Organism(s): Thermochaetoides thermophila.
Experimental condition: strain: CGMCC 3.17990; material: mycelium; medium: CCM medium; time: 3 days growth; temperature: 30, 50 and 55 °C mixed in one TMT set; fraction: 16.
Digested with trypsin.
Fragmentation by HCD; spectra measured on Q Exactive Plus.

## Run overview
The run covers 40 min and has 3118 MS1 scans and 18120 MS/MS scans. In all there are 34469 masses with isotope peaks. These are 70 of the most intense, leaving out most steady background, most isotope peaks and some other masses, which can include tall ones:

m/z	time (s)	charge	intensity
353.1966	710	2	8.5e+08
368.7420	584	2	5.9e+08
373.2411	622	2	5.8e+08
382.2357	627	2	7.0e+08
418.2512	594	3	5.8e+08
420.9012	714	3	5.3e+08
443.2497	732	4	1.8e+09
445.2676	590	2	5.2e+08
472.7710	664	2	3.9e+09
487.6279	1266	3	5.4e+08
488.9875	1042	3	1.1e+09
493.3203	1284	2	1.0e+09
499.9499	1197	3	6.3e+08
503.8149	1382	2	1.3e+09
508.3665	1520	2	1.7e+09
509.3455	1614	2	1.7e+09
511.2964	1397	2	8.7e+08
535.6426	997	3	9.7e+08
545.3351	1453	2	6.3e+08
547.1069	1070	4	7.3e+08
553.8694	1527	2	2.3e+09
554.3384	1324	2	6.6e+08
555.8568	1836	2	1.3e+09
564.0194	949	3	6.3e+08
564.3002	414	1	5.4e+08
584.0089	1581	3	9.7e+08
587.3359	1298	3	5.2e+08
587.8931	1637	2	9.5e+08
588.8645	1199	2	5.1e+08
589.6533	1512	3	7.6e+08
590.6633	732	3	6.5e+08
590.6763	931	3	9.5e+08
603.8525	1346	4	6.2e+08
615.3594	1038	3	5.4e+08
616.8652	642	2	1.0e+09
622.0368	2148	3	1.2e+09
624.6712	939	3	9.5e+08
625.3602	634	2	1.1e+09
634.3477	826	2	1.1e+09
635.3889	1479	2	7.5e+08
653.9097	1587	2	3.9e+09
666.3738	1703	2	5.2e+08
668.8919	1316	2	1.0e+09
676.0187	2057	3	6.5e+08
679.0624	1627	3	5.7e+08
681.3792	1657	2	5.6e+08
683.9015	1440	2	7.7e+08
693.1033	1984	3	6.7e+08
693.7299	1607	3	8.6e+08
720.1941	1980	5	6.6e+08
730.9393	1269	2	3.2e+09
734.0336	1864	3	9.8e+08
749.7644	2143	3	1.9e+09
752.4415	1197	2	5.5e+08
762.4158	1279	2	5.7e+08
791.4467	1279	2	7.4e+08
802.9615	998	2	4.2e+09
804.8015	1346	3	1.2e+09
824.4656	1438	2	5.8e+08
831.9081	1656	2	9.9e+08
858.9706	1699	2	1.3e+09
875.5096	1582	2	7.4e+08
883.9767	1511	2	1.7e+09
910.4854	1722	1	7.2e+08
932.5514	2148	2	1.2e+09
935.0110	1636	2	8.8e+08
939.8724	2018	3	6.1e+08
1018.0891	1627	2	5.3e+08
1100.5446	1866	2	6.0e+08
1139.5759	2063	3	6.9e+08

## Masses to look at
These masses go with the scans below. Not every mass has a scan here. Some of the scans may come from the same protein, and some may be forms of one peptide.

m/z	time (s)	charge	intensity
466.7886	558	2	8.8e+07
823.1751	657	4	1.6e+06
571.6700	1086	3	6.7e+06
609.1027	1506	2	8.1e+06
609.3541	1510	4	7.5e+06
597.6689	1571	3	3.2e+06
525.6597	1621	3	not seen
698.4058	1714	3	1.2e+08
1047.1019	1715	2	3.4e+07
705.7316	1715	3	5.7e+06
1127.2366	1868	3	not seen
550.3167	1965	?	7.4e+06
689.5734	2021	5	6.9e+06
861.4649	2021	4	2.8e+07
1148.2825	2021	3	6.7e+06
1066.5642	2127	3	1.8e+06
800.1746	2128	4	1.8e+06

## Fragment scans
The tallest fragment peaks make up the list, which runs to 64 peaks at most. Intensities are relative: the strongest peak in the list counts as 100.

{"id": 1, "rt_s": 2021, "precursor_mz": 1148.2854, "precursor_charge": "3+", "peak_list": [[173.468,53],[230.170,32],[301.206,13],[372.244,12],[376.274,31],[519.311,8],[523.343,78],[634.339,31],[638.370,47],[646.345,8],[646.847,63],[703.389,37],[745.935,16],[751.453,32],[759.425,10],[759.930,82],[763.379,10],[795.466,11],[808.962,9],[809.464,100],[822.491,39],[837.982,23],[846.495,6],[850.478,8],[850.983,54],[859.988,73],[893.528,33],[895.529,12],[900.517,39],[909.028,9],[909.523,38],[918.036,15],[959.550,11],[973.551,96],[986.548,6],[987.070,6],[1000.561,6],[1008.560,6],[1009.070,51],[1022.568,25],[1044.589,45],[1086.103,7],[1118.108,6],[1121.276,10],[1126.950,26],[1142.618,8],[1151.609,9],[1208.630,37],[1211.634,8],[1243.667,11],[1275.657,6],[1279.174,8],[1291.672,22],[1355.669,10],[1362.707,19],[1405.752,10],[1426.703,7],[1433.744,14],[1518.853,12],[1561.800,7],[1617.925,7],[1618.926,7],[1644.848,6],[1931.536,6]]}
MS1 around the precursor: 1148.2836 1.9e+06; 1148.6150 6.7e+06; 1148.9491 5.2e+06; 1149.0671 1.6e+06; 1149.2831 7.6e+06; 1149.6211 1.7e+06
Explained peaks:
- intact tag, 230.170
- b1, 301.206
- b2, 372.244
- y1, 376.274
- b3, 519.311
- y2, 523.343
- b4, 634.339
- y3, 638.370
- b8++, 646.847
- b9++, 703.389
- y4, 751.453
- b10++, 759.930
- b5, 763.379
- b11++, 809.464
- y5, 822.491
- b12-H2O++, 850.983
- b12++, 859.988
- y6, 893.528
- b13-H2O++, 900.517
- b13++, 909.523
- b14++, 973.551
- b15-NH3++, 1000.561
- b15++, 1009.070
- y7, 1022.568
- b16++, 1044.589
- b17++, 1118.108
- precursor-CH4SO+++, 1126.950
- y8, 1151.609
- y9, 1208.630
- b20++, 1275.657
- y10-CH4SO, 1291.672
- y10, 1355.669
- y11-CH4SO, 1362.707
- y11, 1426.703
- y12-CH4SO, 1433.744
- b10, 1518.853
- y13-CH4SO, 1561.800
- b11, 1617.925
- b11 isotope, 1618.926
Proposed peptide: [+229.1629]-AAFDEGK[+229.1629]DLLVTVQAAM[+15.9949]GEEAAIDFK[+229.1629]
Reliability: secure, 99%
Competing matches: none in contention

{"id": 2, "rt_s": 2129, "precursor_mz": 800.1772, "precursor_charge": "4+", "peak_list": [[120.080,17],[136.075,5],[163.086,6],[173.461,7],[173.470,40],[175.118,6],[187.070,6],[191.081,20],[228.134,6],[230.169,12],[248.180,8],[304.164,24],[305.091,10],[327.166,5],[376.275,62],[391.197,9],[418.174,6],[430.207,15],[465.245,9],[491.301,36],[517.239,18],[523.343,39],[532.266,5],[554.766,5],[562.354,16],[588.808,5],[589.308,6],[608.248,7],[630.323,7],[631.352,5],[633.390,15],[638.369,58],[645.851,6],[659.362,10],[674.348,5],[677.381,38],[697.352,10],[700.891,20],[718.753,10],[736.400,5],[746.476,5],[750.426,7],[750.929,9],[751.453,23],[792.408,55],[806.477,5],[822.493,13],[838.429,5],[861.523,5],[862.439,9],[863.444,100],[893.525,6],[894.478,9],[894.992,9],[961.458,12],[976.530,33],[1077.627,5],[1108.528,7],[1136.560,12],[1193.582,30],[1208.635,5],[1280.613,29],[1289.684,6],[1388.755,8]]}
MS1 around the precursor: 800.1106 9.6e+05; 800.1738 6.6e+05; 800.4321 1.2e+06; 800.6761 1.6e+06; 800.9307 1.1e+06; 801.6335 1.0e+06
Against scan 1, this peptide measures about 245.15 Da lighter. The peaks in common include that scan's y1, y2, y3, y4, y5, y6 and y9.
Explained peaks:
- imm(F), 120.080
- intact tag, 230.169
- y1, 376.275
- y2, 523.343
- b8++, 532.266
- b9++, 588.808
- b9++ isotope, 589.308
- y3, 638.369
- y11-NH3++, 697.352
- b12-H2O++, 736.400
- y4, 751.453
- y5, 822.493
- y6, 893.525
- b15++, 894.478
- y9, 1208.635
- b10, 1289.684
- b11, 1388.755
Proposed peptide: AAFDEGK[+229.1629]DLLVTVQAAMGEEAAIDFK[+229.1629]
Reliability: probable, 90%
Competing matches: none in contention

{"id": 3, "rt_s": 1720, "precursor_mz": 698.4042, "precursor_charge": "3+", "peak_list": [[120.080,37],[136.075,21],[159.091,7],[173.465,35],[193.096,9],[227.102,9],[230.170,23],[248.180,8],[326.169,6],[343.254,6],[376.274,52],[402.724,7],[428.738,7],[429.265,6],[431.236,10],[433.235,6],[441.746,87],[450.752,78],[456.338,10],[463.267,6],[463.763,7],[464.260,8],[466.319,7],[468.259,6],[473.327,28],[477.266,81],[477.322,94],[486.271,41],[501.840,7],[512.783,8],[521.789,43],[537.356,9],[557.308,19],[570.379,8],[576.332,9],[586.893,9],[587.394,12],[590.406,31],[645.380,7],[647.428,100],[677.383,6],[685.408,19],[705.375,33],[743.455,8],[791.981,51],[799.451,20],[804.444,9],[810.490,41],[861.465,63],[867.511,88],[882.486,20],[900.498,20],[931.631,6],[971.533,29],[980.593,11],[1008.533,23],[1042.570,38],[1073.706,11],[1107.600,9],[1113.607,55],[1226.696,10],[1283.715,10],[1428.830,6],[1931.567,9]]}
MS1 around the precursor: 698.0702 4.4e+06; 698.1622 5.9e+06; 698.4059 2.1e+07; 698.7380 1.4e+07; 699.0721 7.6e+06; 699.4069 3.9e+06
Explained peaks:
- imm(Y), 136.075
- intact tag, 230.170
- b1, 343.254
- y1, 376.274
- b2, 456.338
- y2, 477.322
- b3, 570.379
- y3, 590.406
- y4, 647.428
- b4, 685.408
- b5, 799.451
- y5, 810.490
- y6, 867.511
- b6-H2O, 882.486
- b6, 900.498
- b7, 971.533
- y7, 980.593
- b8, 1042.570
- b9, 1113.607
- b10, 1226.696
- b11, 1283.715
Proposed peptide: [+229.1629]-LINDNTAAALGYGITK[+229.1629]
Reliability: secure, 99%
Competing matches: none in contention

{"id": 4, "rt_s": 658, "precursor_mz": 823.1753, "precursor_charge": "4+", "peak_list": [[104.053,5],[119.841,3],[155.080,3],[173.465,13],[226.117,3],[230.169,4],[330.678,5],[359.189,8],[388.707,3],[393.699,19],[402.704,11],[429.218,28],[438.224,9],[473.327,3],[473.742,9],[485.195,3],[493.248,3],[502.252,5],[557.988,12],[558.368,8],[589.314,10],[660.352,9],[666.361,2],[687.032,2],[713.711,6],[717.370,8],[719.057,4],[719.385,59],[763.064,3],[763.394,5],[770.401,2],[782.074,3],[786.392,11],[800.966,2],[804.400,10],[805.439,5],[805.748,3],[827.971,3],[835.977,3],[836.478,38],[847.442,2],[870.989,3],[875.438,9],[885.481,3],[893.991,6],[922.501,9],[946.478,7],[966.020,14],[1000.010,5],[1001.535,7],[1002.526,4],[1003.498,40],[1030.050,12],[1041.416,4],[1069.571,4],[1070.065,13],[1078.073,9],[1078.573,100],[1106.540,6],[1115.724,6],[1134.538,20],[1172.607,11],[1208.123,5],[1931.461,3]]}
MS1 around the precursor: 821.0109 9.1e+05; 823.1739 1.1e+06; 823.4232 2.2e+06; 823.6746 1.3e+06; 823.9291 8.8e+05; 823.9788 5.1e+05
Explained peaks:
- imm(M), 104.053
- internal PG, 155.080
- internal PGA, 226.117
- intact tag, 230.169
- y2, 473.327
- internal PGASGN[+0.9840], 485.195
- y10+++, 557.988
- y5++, 558.368
- b5, 589.314
- b6, 660.352
- y15+++, 687.032
- b7, 717.370
- y16+++, 719.385
- y17+++, 763.064
- y17+++ isotope, 763.394
- y18+++, 782.074
- b8-H2O, 786.392
- y9++, 800.966
- b8, 804.400
- y19+++, 805.748
- y10-NH3++, 827.971
- y10++, 836.478
- a9, 847.442
- b9, 875.438
- y11-NH3++, 885.481
- y11++, 893.991
- y12++, 922.501
- b10, 946.478
- y13++, 966.020
- y14++, 1001.535
- b11, 1003.498
- y15++, 1030.050
- y16-H2O++, 1069.571
- y16-NH3++, 1070.065
- y16++, 1078.573
- a12, 1106.540
- y5, 1115.724
- b12, 1134.538
- y18++, 1172.607
- y19++, 1208.123
Proposed peptide: [+229.1629]-GGSSAAGSAAGMPGASGN[+0.9840]AQNQDK[+229.1629]ERPK[+229.1629]
Reliability: secure, 98%
Competing matches: none in contention

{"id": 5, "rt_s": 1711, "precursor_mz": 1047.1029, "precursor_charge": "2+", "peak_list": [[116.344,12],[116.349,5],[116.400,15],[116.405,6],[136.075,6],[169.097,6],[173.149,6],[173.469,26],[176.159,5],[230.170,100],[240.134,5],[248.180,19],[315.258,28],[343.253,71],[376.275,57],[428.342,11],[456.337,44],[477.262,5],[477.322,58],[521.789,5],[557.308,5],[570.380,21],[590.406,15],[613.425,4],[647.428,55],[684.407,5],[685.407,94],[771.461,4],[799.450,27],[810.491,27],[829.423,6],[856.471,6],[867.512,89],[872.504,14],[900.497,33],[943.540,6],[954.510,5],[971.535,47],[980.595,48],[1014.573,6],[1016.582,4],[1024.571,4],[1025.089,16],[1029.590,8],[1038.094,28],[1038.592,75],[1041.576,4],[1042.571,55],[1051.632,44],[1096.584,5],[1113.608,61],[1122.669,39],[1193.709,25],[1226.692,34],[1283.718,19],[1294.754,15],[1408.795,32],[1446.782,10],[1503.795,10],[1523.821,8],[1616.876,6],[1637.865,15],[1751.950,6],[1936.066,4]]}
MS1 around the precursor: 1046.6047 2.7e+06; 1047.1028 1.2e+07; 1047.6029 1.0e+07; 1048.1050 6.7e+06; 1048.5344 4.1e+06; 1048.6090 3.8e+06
The same neutral mass as scan 3, in a different charge state and at about the same time. Shared peaks include scan 3's b11, y1, y2, y3, y4, y5, y6 and y7.
Explained peaks:
- imm(Y), 136.075
- intact tag, 230.170
- a1, 315.258
- b1, 343.253
- y1, 376.275
- a2, 428.342
- b2, 456.337
- y2, 477.322
- b3, 570.380
- y3, 590.406
- y4, 647.428
- b4, 685.407
- b5, 799.450
- y5, 810.491
- y6, 867.512
- a6, 872.504
- b6, 900.497
- a7, 943.540
- b7-NH3, 954.510
- b7, 971.535
- y7, 980.595
- a8, 1014.573
- precursor-H2O++, 1038.094
- precursor-NH3++, 1038.592
- b8, 1042.571
- y8, 1051.632
- b9-NH3, 1096.584
- b9, 1113.608
- y9, 1122.669
- y10, 1193.709
- b10, 1226.692
- b11, 1283.718
- y11, 1294.754
- y12, 1408.795
- b12, 1446.782
- b13, 1503.795
- y13, 1523.821
- b14, 1616.876
- y14, 1637.865
Proposed peptide: [+229.1629]-LINDNTAAALGYGITK[+229.1629]
Reliability: secure, 99%
Competing matches: none in contention

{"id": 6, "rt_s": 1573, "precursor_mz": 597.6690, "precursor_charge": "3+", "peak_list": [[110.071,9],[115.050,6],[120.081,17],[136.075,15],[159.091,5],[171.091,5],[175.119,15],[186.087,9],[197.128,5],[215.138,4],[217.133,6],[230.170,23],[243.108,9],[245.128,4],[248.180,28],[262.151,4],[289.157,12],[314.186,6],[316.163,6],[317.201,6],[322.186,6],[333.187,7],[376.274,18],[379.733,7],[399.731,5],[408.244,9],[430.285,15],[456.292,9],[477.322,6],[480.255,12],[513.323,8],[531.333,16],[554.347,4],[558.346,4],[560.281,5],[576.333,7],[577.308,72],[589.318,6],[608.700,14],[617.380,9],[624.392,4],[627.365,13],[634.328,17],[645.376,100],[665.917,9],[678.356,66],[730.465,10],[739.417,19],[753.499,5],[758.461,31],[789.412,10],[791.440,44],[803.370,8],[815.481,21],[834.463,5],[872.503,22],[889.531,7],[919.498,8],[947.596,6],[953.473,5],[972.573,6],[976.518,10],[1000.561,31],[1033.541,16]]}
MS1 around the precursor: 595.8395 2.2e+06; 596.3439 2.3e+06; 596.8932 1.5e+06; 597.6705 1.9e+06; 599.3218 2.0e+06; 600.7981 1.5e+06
Explained peaks:
- internal GG, 115.050
- imm(F), 120.081
- y1, 175.119
- internal GQ, 186.087
- internal LT-H2O, 197.128
- internal LT, 215.138
- internal PF-CO, 217.133
- intact tag, 230.170
- internal GGQ, 243.108
- internal PF, 245.128
- y2, 262.151
- y5++, 289.157
- y3-NH3, 316.163
- b1, 317.201
- y3, 333.187
- b2, 430.285
- y4, 480.255
- b3-H2O, 513.323
- b3, 531.333
- y5-NH3, 560.281
- y5, 577.308
- a4, 617.380
- b4-H2O, 627.365
- b4, 645.376
- y6, 678.356
- a5, 730.465
- b5, 758.461
- y7, 791.440
- b6, 815.481
- b7, 872.503
- y8, 919.498
- y9, 976.518
- b8, 1000.561
- y10, 1033.541
Proposed peptide: [+229.1629]-SLTNLGGQITPFASR
Reliability: secure, 99%
Competing matches: none in contention

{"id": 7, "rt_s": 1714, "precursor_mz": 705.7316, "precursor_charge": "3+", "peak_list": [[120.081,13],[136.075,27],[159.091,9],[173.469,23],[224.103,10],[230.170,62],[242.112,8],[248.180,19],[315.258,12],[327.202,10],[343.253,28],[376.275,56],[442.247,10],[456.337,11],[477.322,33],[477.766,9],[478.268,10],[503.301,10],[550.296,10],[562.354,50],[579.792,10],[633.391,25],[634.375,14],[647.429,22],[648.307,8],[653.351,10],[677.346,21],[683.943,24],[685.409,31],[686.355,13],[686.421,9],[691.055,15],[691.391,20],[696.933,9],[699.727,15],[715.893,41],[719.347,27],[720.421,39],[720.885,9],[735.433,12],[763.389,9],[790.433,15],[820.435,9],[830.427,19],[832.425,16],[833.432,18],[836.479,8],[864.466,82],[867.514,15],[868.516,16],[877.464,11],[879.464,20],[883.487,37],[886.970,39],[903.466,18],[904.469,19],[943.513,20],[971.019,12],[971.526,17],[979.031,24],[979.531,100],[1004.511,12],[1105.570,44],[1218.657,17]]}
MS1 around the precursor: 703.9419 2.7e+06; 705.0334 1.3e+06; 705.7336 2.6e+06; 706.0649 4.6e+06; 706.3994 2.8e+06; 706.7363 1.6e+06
Explained peaks: no assignments
Proposed peptide: unknown

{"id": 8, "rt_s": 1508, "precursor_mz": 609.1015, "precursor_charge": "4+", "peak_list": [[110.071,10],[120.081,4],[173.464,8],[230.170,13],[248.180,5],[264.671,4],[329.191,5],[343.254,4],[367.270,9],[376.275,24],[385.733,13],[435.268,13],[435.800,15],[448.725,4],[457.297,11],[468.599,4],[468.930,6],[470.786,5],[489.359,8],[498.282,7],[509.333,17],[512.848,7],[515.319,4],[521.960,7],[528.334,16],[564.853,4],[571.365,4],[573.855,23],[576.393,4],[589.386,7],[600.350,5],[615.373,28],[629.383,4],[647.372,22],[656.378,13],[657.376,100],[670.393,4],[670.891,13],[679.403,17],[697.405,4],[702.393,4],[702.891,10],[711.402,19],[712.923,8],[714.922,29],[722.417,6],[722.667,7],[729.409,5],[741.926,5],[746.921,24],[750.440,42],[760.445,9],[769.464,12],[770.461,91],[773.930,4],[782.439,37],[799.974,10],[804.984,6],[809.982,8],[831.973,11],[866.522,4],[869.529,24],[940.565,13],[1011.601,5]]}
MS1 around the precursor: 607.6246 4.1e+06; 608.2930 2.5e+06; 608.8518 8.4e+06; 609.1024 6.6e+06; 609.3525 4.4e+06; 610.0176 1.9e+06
Explained peaks:
- imm(H), 110.071
- imm(F), 120.081
- intact tag, 230.170
- y2++, 367.270
- y1, 376.275
- y3++, 435.800
- b2, 457.297
- y8+++, 498.282
- y4++, 509.333
- y9+++, 521.960
- b3, 528.334
- y5-H2O++, 564.853
- y5++, 573.855
- y6-CH4SO++, 615.373
- a4, 629.383
- y6++, 647.372
- b4, 657.376
- y7-CH4SO++, 679.403
- y7-H2O++, 702.393
- y7-NH3++, 702.891
- y7++, 711.402
- y8-CH4SO++, 714.922
- y8++, 746.921
- y9-CH4SO++, 750.440
- b5, 770.461
- y9-NH3++, 773.930
- y9++, 782.439
- y10-CH4SO++, 799.974
- y10++, 831.973
- b6, 869.529
- b7, 940.565
- b8, 1011.601
Proposed peptide: [+229.1629]-NLAELVAAQM[+15.9949]EFHK[+229.1629]K[+229.1629] with an M+1 precursor
Reliability: secure, 99%
Competing matches: none in contention

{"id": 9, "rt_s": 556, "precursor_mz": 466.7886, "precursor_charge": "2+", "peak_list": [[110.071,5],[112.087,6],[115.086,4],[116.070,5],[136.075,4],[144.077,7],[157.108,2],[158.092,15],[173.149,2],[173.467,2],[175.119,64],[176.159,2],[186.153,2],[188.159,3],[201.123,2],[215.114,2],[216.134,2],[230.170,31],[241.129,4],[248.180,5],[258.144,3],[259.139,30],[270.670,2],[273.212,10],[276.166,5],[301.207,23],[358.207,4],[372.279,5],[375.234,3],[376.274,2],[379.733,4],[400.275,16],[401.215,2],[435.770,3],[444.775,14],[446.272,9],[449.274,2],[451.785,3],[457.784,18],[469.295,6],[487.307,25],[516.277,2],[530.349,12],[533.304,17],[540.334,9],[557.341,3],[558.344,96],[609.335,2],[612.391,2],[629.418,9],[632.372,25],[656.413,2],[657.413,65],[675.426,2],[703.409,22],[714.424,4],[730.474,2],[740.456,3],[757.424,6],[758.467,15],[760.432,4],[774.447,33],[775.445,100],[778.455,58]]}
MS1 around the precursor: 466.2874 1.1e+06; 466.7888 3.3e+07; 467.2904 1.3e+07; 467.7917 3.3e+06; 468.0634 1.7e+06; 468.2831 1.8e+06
Explained peaks:
- imm(R-NH3), 112.087
- y1-H2O, 157.108
- y1-NH3, 158.092
- y1, 175.119
- internal VT, 201.123
- intact tag, 230.170
- internal VSA, 258.144
- y2-NH3, 259.139
- a1, 273.212
- y2, 276.166
- b1, 301.207
- y3-NH3, 358.207
- a2, 372.279
- y3, 375.234
- b2, 400.275
- y4, 446.272
- precursor-H2O++, 457.784
- b3-H2O, 469.295
- b3, 487.307
- y5-NH3, 516.277
- a4, 530.349
- y5, 533.304
- b4-H2O, 540.334
- b4, 558.344
- a5, 629.418
- y6, 632.372
- b5, 657.413
- b6-H2O, 740.456
Proposed peptide: [+229.1629]-AVSAVTR
Reliability: secure, 99%
Competing matches: none in contention

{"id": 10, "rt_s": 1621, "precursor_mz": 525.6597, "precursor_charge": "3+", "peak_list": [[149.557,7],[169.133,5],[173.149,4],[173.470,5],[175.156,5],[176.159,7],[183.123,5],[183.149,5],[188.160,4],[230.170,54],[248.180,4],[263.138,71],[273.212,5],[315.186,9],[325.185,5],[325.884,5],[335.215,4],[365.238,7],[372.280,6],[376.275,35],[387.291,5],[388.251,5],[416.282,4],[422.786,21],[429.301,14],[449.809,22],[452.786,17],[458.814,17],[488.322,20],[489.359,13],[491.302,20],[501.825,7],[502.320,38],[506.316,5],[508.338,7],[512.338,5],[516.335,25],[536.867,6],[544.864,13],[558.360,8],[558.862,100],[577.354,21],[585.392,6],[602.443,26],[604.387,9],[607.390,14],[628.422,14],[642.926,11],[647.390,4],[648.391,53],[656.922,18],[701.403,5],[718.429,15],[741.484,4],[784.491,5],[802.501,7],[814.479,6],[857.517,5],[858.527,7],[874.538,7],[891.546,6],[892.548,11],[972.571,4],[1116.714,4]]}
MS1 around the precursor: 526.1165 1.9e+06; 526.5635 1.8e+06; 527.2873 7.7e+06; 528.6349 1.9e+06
Explained peaks: no assignments
Proposed peptide: unidentified

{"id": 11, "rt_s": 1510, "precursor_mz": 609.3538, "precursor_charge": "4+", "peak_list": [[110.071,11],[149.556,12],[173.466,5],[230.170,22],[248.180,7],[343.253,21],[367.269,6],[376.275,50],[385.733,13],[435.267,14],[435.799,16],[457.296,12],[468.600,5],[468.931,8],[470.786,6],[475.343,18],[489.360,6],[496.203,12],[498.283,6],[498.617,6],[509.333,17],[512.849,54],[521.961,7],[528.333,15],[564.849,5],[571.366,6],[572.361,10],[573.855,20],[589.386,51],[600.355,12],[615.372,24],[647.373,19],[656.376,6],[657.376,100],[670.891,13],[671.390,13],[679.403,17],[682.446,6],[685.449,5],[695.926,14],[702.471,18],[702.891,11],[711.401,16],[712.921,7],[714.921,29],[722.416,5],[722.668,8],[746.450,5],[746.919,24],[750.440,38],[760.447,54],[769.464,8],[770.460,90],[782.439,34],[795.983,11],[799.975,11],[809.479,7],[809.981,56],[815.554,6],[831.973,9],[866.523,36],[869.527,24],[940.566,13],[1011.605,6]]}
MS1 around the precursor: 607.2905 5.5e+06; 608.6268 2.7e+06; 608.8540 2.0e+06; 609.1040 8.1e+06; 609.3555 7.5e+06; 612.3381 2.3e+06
Explained peaks:
- imm(H), 110.071
- intact tag, 230.170
- y2++, 367.269
- y1, 376.275
- y3++, 435.799
- b2, 457.296
- y8+++, 498.283
- y8+++ isotope, 498.617
- y4++, 509.333
- y9+++, 521.961
- b3, 528.333
- y5-H2O++, 564.849
- y5++, 573.855
- y6-CH4SO++, 615.372
- y6++, 647.373
- b4, 657.376
- y7-CH4SO++, 679.403
- y7-NH3++, 702.891
- y7++, 711.401
- y8-CH4SO++, 714.921
- y8++, 746.919
- y9-CH4SO++, 750.440
- b5, 770.460
- y9++, 782.439
- y10-CH4SO++, 799.975
- y10++, 831.973
- b6, 869.527
- b7, 940.566
- b8, 1011.605
Proposed peptide: [+229.1629]-NLAELVAAQM[+15.9949]EFHK[+229.1629]K[+229.1629] with an M+2 precursor
Reliability: secure, 98%
Competing matches: none in contention

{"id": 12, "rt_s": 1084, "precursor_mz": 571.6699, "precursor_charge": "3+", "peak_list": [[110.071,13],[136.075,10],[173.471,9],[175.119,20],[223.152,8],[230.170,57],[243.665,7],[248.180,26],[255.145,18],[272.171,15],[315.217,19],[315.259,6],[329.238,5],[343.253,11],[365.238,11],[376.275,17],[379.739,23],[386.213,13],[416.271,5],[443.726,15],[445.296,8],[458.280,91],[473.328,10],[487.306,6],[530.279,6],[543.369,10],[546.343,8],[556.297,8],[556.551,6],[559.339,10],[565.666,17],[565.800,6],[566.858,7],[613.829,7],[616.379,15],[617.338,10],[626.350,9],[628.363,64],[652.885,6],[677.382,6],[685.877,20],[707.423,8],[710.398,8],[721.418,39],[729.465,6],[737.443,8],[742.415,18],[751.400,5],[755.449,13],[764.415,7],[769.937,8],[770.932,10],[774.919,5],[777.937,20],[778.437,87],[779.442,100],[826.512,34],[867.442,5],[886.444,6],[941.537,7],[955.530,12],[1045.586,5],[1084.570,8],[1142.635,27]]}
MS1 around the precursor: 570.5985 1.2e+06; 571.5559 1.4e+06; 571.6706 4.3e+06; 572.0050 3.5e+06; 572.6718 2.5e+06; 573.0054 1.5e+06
Explained peaks:
- y1, 175.119
- intact tag, 230.170
- y2-NH3, 255.145
- y2, 272.171
- y3++, 315.217
- a1, 315.259
- b1, 343.253
- y4++, 379.739
- b2, 458.280
- internal EK[+229.1629], 487.306
- a3, 543.369
- precursor-H2O+++, 565.666
- y9++, 628.363
- y10++, 685.877
- b9++, 721.418
- b5-H2O, 737.443
- b5, 755.449
- b10++, 769.937
- b7, 955.530
- y7, 1045.586
- b8, 1084.570
- y8, 1142.635
Proposed peptide: [+229.1629]-LDLPSAEEK[+229.1629]PR
Reliability: secure, 99%
Competing matches: none in contention

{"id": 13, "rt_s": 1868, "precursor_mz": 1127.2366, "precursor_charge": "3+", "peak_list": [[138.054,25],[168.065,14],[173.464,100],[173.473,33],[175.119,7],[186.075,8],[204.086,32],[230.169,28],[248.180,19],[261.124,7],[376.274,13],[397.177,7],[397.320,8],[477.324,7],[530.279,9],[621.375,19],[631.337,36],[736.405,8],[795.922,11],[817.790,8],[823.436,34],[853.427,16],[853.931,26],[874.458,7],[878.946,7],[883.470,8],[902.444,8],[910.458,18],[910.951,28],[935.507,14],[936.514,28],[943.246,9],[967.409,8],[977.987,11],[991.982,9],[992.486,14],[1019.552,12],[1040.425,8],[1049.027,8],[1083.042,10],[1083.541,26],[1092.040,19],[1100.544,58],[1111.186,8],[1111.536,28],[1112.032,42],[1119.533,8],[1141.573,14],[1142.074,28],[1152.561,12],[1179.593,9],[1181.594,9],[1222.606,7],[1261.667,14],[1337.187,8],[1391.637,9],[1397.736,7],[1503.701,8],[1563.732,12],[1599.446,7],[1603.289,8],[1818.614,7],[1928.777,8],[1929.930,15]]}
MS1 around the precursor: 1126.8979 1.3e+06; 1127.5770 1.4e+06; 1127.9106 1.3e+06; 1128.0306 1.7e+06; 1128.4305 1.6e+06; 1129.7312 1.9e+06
Explained peaks:
- intact tag, 230.169
- y1, 376.274
- y2, 477.324
- y4, 621.375
- b8++, 631.337
- y5, 736.405
- b11++, 795.922
- y6, 823.436
- b12++, 853.427
- b12++ isotope, 853.931
- b13-NH3++, 902.444
- b13++, 910.951
- y7, 936.514
- b14++, 992.486
- y8-CH4SO, 1019.552
- b15++, 1049.027
- y8, 1083.541
- y9-NH3, 1179.593
- b18++, 1222.606
- b8, 1261.667
Proposed peptide: [+229.1629]-RNEYQLIDITDDN[+0.9840]YLSLM[+15.9949]LSDGSTK[+229.1629]
Reliability: favoured, 65%
Competing matches: [+229.1629]-RNEYQLIDITDDNYLSLM[+15.9949]LSDGSTK[+229.1629] with an M+1 precursor [outside chance, 5%]
The 1 Da shift has two readings: isotope or deamidation.

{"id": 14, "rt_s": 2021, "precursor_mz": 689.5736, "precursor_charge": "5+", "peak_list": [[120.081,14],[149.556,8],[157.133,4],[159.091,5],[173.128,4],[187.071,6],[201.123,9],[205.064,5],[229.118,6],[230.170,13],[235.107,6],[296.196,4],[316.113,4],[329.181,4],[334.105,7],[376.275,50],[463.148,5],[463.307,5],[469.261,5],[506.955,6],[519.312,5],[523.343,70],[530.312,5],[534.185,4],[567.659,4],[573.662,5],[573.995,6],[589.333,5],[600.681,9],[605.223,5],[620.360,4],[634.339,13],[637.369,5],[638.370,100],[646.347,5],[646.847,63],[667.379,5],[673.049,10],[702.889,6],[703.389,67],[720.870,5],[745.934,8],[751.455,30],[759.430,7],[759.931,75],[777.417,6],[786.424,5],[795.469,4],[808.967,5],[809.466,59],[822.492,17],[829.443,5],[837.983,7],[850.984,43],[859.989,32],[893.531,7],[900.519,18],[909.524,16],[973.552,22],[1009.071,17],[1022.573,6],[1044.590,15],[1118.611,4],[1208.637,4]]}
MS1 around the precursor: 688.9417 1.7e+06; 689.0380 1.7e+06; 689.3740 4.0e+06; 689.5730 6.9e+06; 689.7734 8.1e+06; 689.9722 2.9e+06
Explained peaks:
- imm(F), 120.081
- internal VT-CO, 173.128
- internal EG, 187.071
- internal VT, 201.123
- internal M[+15.9949]G, 205.064
- internal DL, 229.118
- intact tag, 230.170
- internal GEE, 316.113
- internal TVQ, 329.181
- internal M[+15.9949]GE, 334.105
- y1, 376.275
- internal M[+15.9949]GEE, 463.148
- b3, 519.312
- y2, 523.343
- internal GK[+229.1629]D, 530.312
- b7++, 589.333
- y3-H2O, 620.360
- b4, 634.339
- y3, 638.370
- b8++, 646.847
- b9++, 703.389
- y4, 751.455
- b10++, 759.931
- b11++, 809.466
- y5, 822.492
- b12-H2O++, 850.984
- b12++, 859.989
- y6, 893.531
- b13-H2O++, 900.519
- b13++, 909.524
- b14++, 973.552
- b15++, 1009.071
- y7, 1022.573
- b16++, 1044.590
- y9, 1208.637
Proposed peptide: [+229.1629]-AAFDEGK[+229.1629]DLLVTVQAAM[+15.9949]GEEAAIDFK[+229.1629] with an M+1 precursor
Reliability: secure, 99%
Competing matches: none in contention

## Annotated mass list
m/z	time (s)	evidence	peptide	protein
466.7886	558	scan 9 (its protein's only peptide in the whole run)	[+229.1629]-AVSAVTR	Arginase (G0SB67) (rests on one peptide)
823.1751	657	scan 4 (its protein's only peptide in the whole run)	[+229.1629]-GGSSAAGSAAGMPGASGN[+0.9840]AQNQDK[+229.1629]ERPK[+229.1629]	Sm domain-containing protein (G0S0Y4) (rests on one peptide)
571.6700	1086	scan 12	[+229.1629]-LDLPSAEEK[+229.1629]PR	Uncharacterized protein (G0S8H3)
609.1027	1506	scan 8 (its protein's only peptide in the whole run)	[+229.1629]-NLAELVAAQM[+15.9949]EFHK[+229.1629]K[+229.1629] with an M+1 precursor	Putative golgi vesicle protein (G0S5H3) (rests on one peptide)
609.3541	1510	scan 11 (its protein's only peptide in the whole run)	[+229.1629]-NLAELVAAQM[+15.9949]EFHK[+229.1629]K[+229.1629] with an M+2 precursor	Putative golgi vesicle protein (G0S5H3) (rests on one peptide)
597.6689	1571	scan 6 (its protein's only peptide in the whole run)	[+229.1629]-SLTNLGGQITPFASR	Putative golgi vesicle protein (G0S5H3) (rests on one peptide)
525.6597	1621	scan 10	not assigned	-
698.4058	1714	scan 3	[+229.1629]-LINDNTAAALGYGITK[+229.1629]	Uncharacterized protein (G0S8H3)
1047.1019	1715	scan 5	[+229.1629]-LINDNTAAALGYGITK[+229.1629]	Uncharacterized protein (G0S8H3)
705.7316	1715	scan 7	not assigned	-
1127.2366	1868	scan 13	[+229.1629]-RNEYQLIDITDDN[+0.9840]YLSLM[+15.9949]LSDGSTK[+229.1629] (uncertain)	Eukaryotic translation initiation factor 5A (G0S8G5), if the peptide is right
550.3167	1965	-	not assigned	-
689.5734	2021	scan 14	[+229.1629]-AAFDEGK[+229.1629]DLLVTVQAAM[+15.9949]GEEAAIDFK[+229.1629] with an M+1 precursor	Eukaryotic translation initiation factor 5A (G0S8G5)
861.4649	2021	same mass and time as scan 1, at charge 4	[+229.1629]-AAFDEGK[+229.1629]DLLVTVQAAM[+15.9949]GEEAAIDFK[+229.1629]	Eukaryotic translation initiation factor 5A (G0S8G5)
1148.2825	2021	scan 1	[+229.1629]-AAFDEGK[+229.1629]DLLVTVQAAM[+15.9949]GEEAAIDFK[+229.1629]	Eukaryotic translation initiation factor 5A (G0S8G5)
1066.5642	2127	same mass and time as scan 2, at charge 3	AAFDEGK[+229.1629]DLLVTVQAAMGEEAAIDFK[+229.1629]	Eukaryotic translation initiation factor 5A (G0S8G5)
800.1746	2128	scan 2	AAFDEGK[+229.1629]DLLVTVQAAMGEEAAIDFK[+229.1629]	Eukaryotic translation initiation factor 5A (G0S8G5)

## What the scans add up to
- Scans 3, 5 and 12: 2 peptides of Uncharacterized protein (CTHT_0029880, G0S8H3, Chaetomium thermophilum). These scans cover residues 169-195 of its 757 residues.
- Scans 6, 8 and 11: 2 peptides of Putative golgi vesicle protein (CTHT_0032960, G0S5H3, Chaetomium thermophilum). These scans cover residues 10-24 and 277-291 of its 321 residues.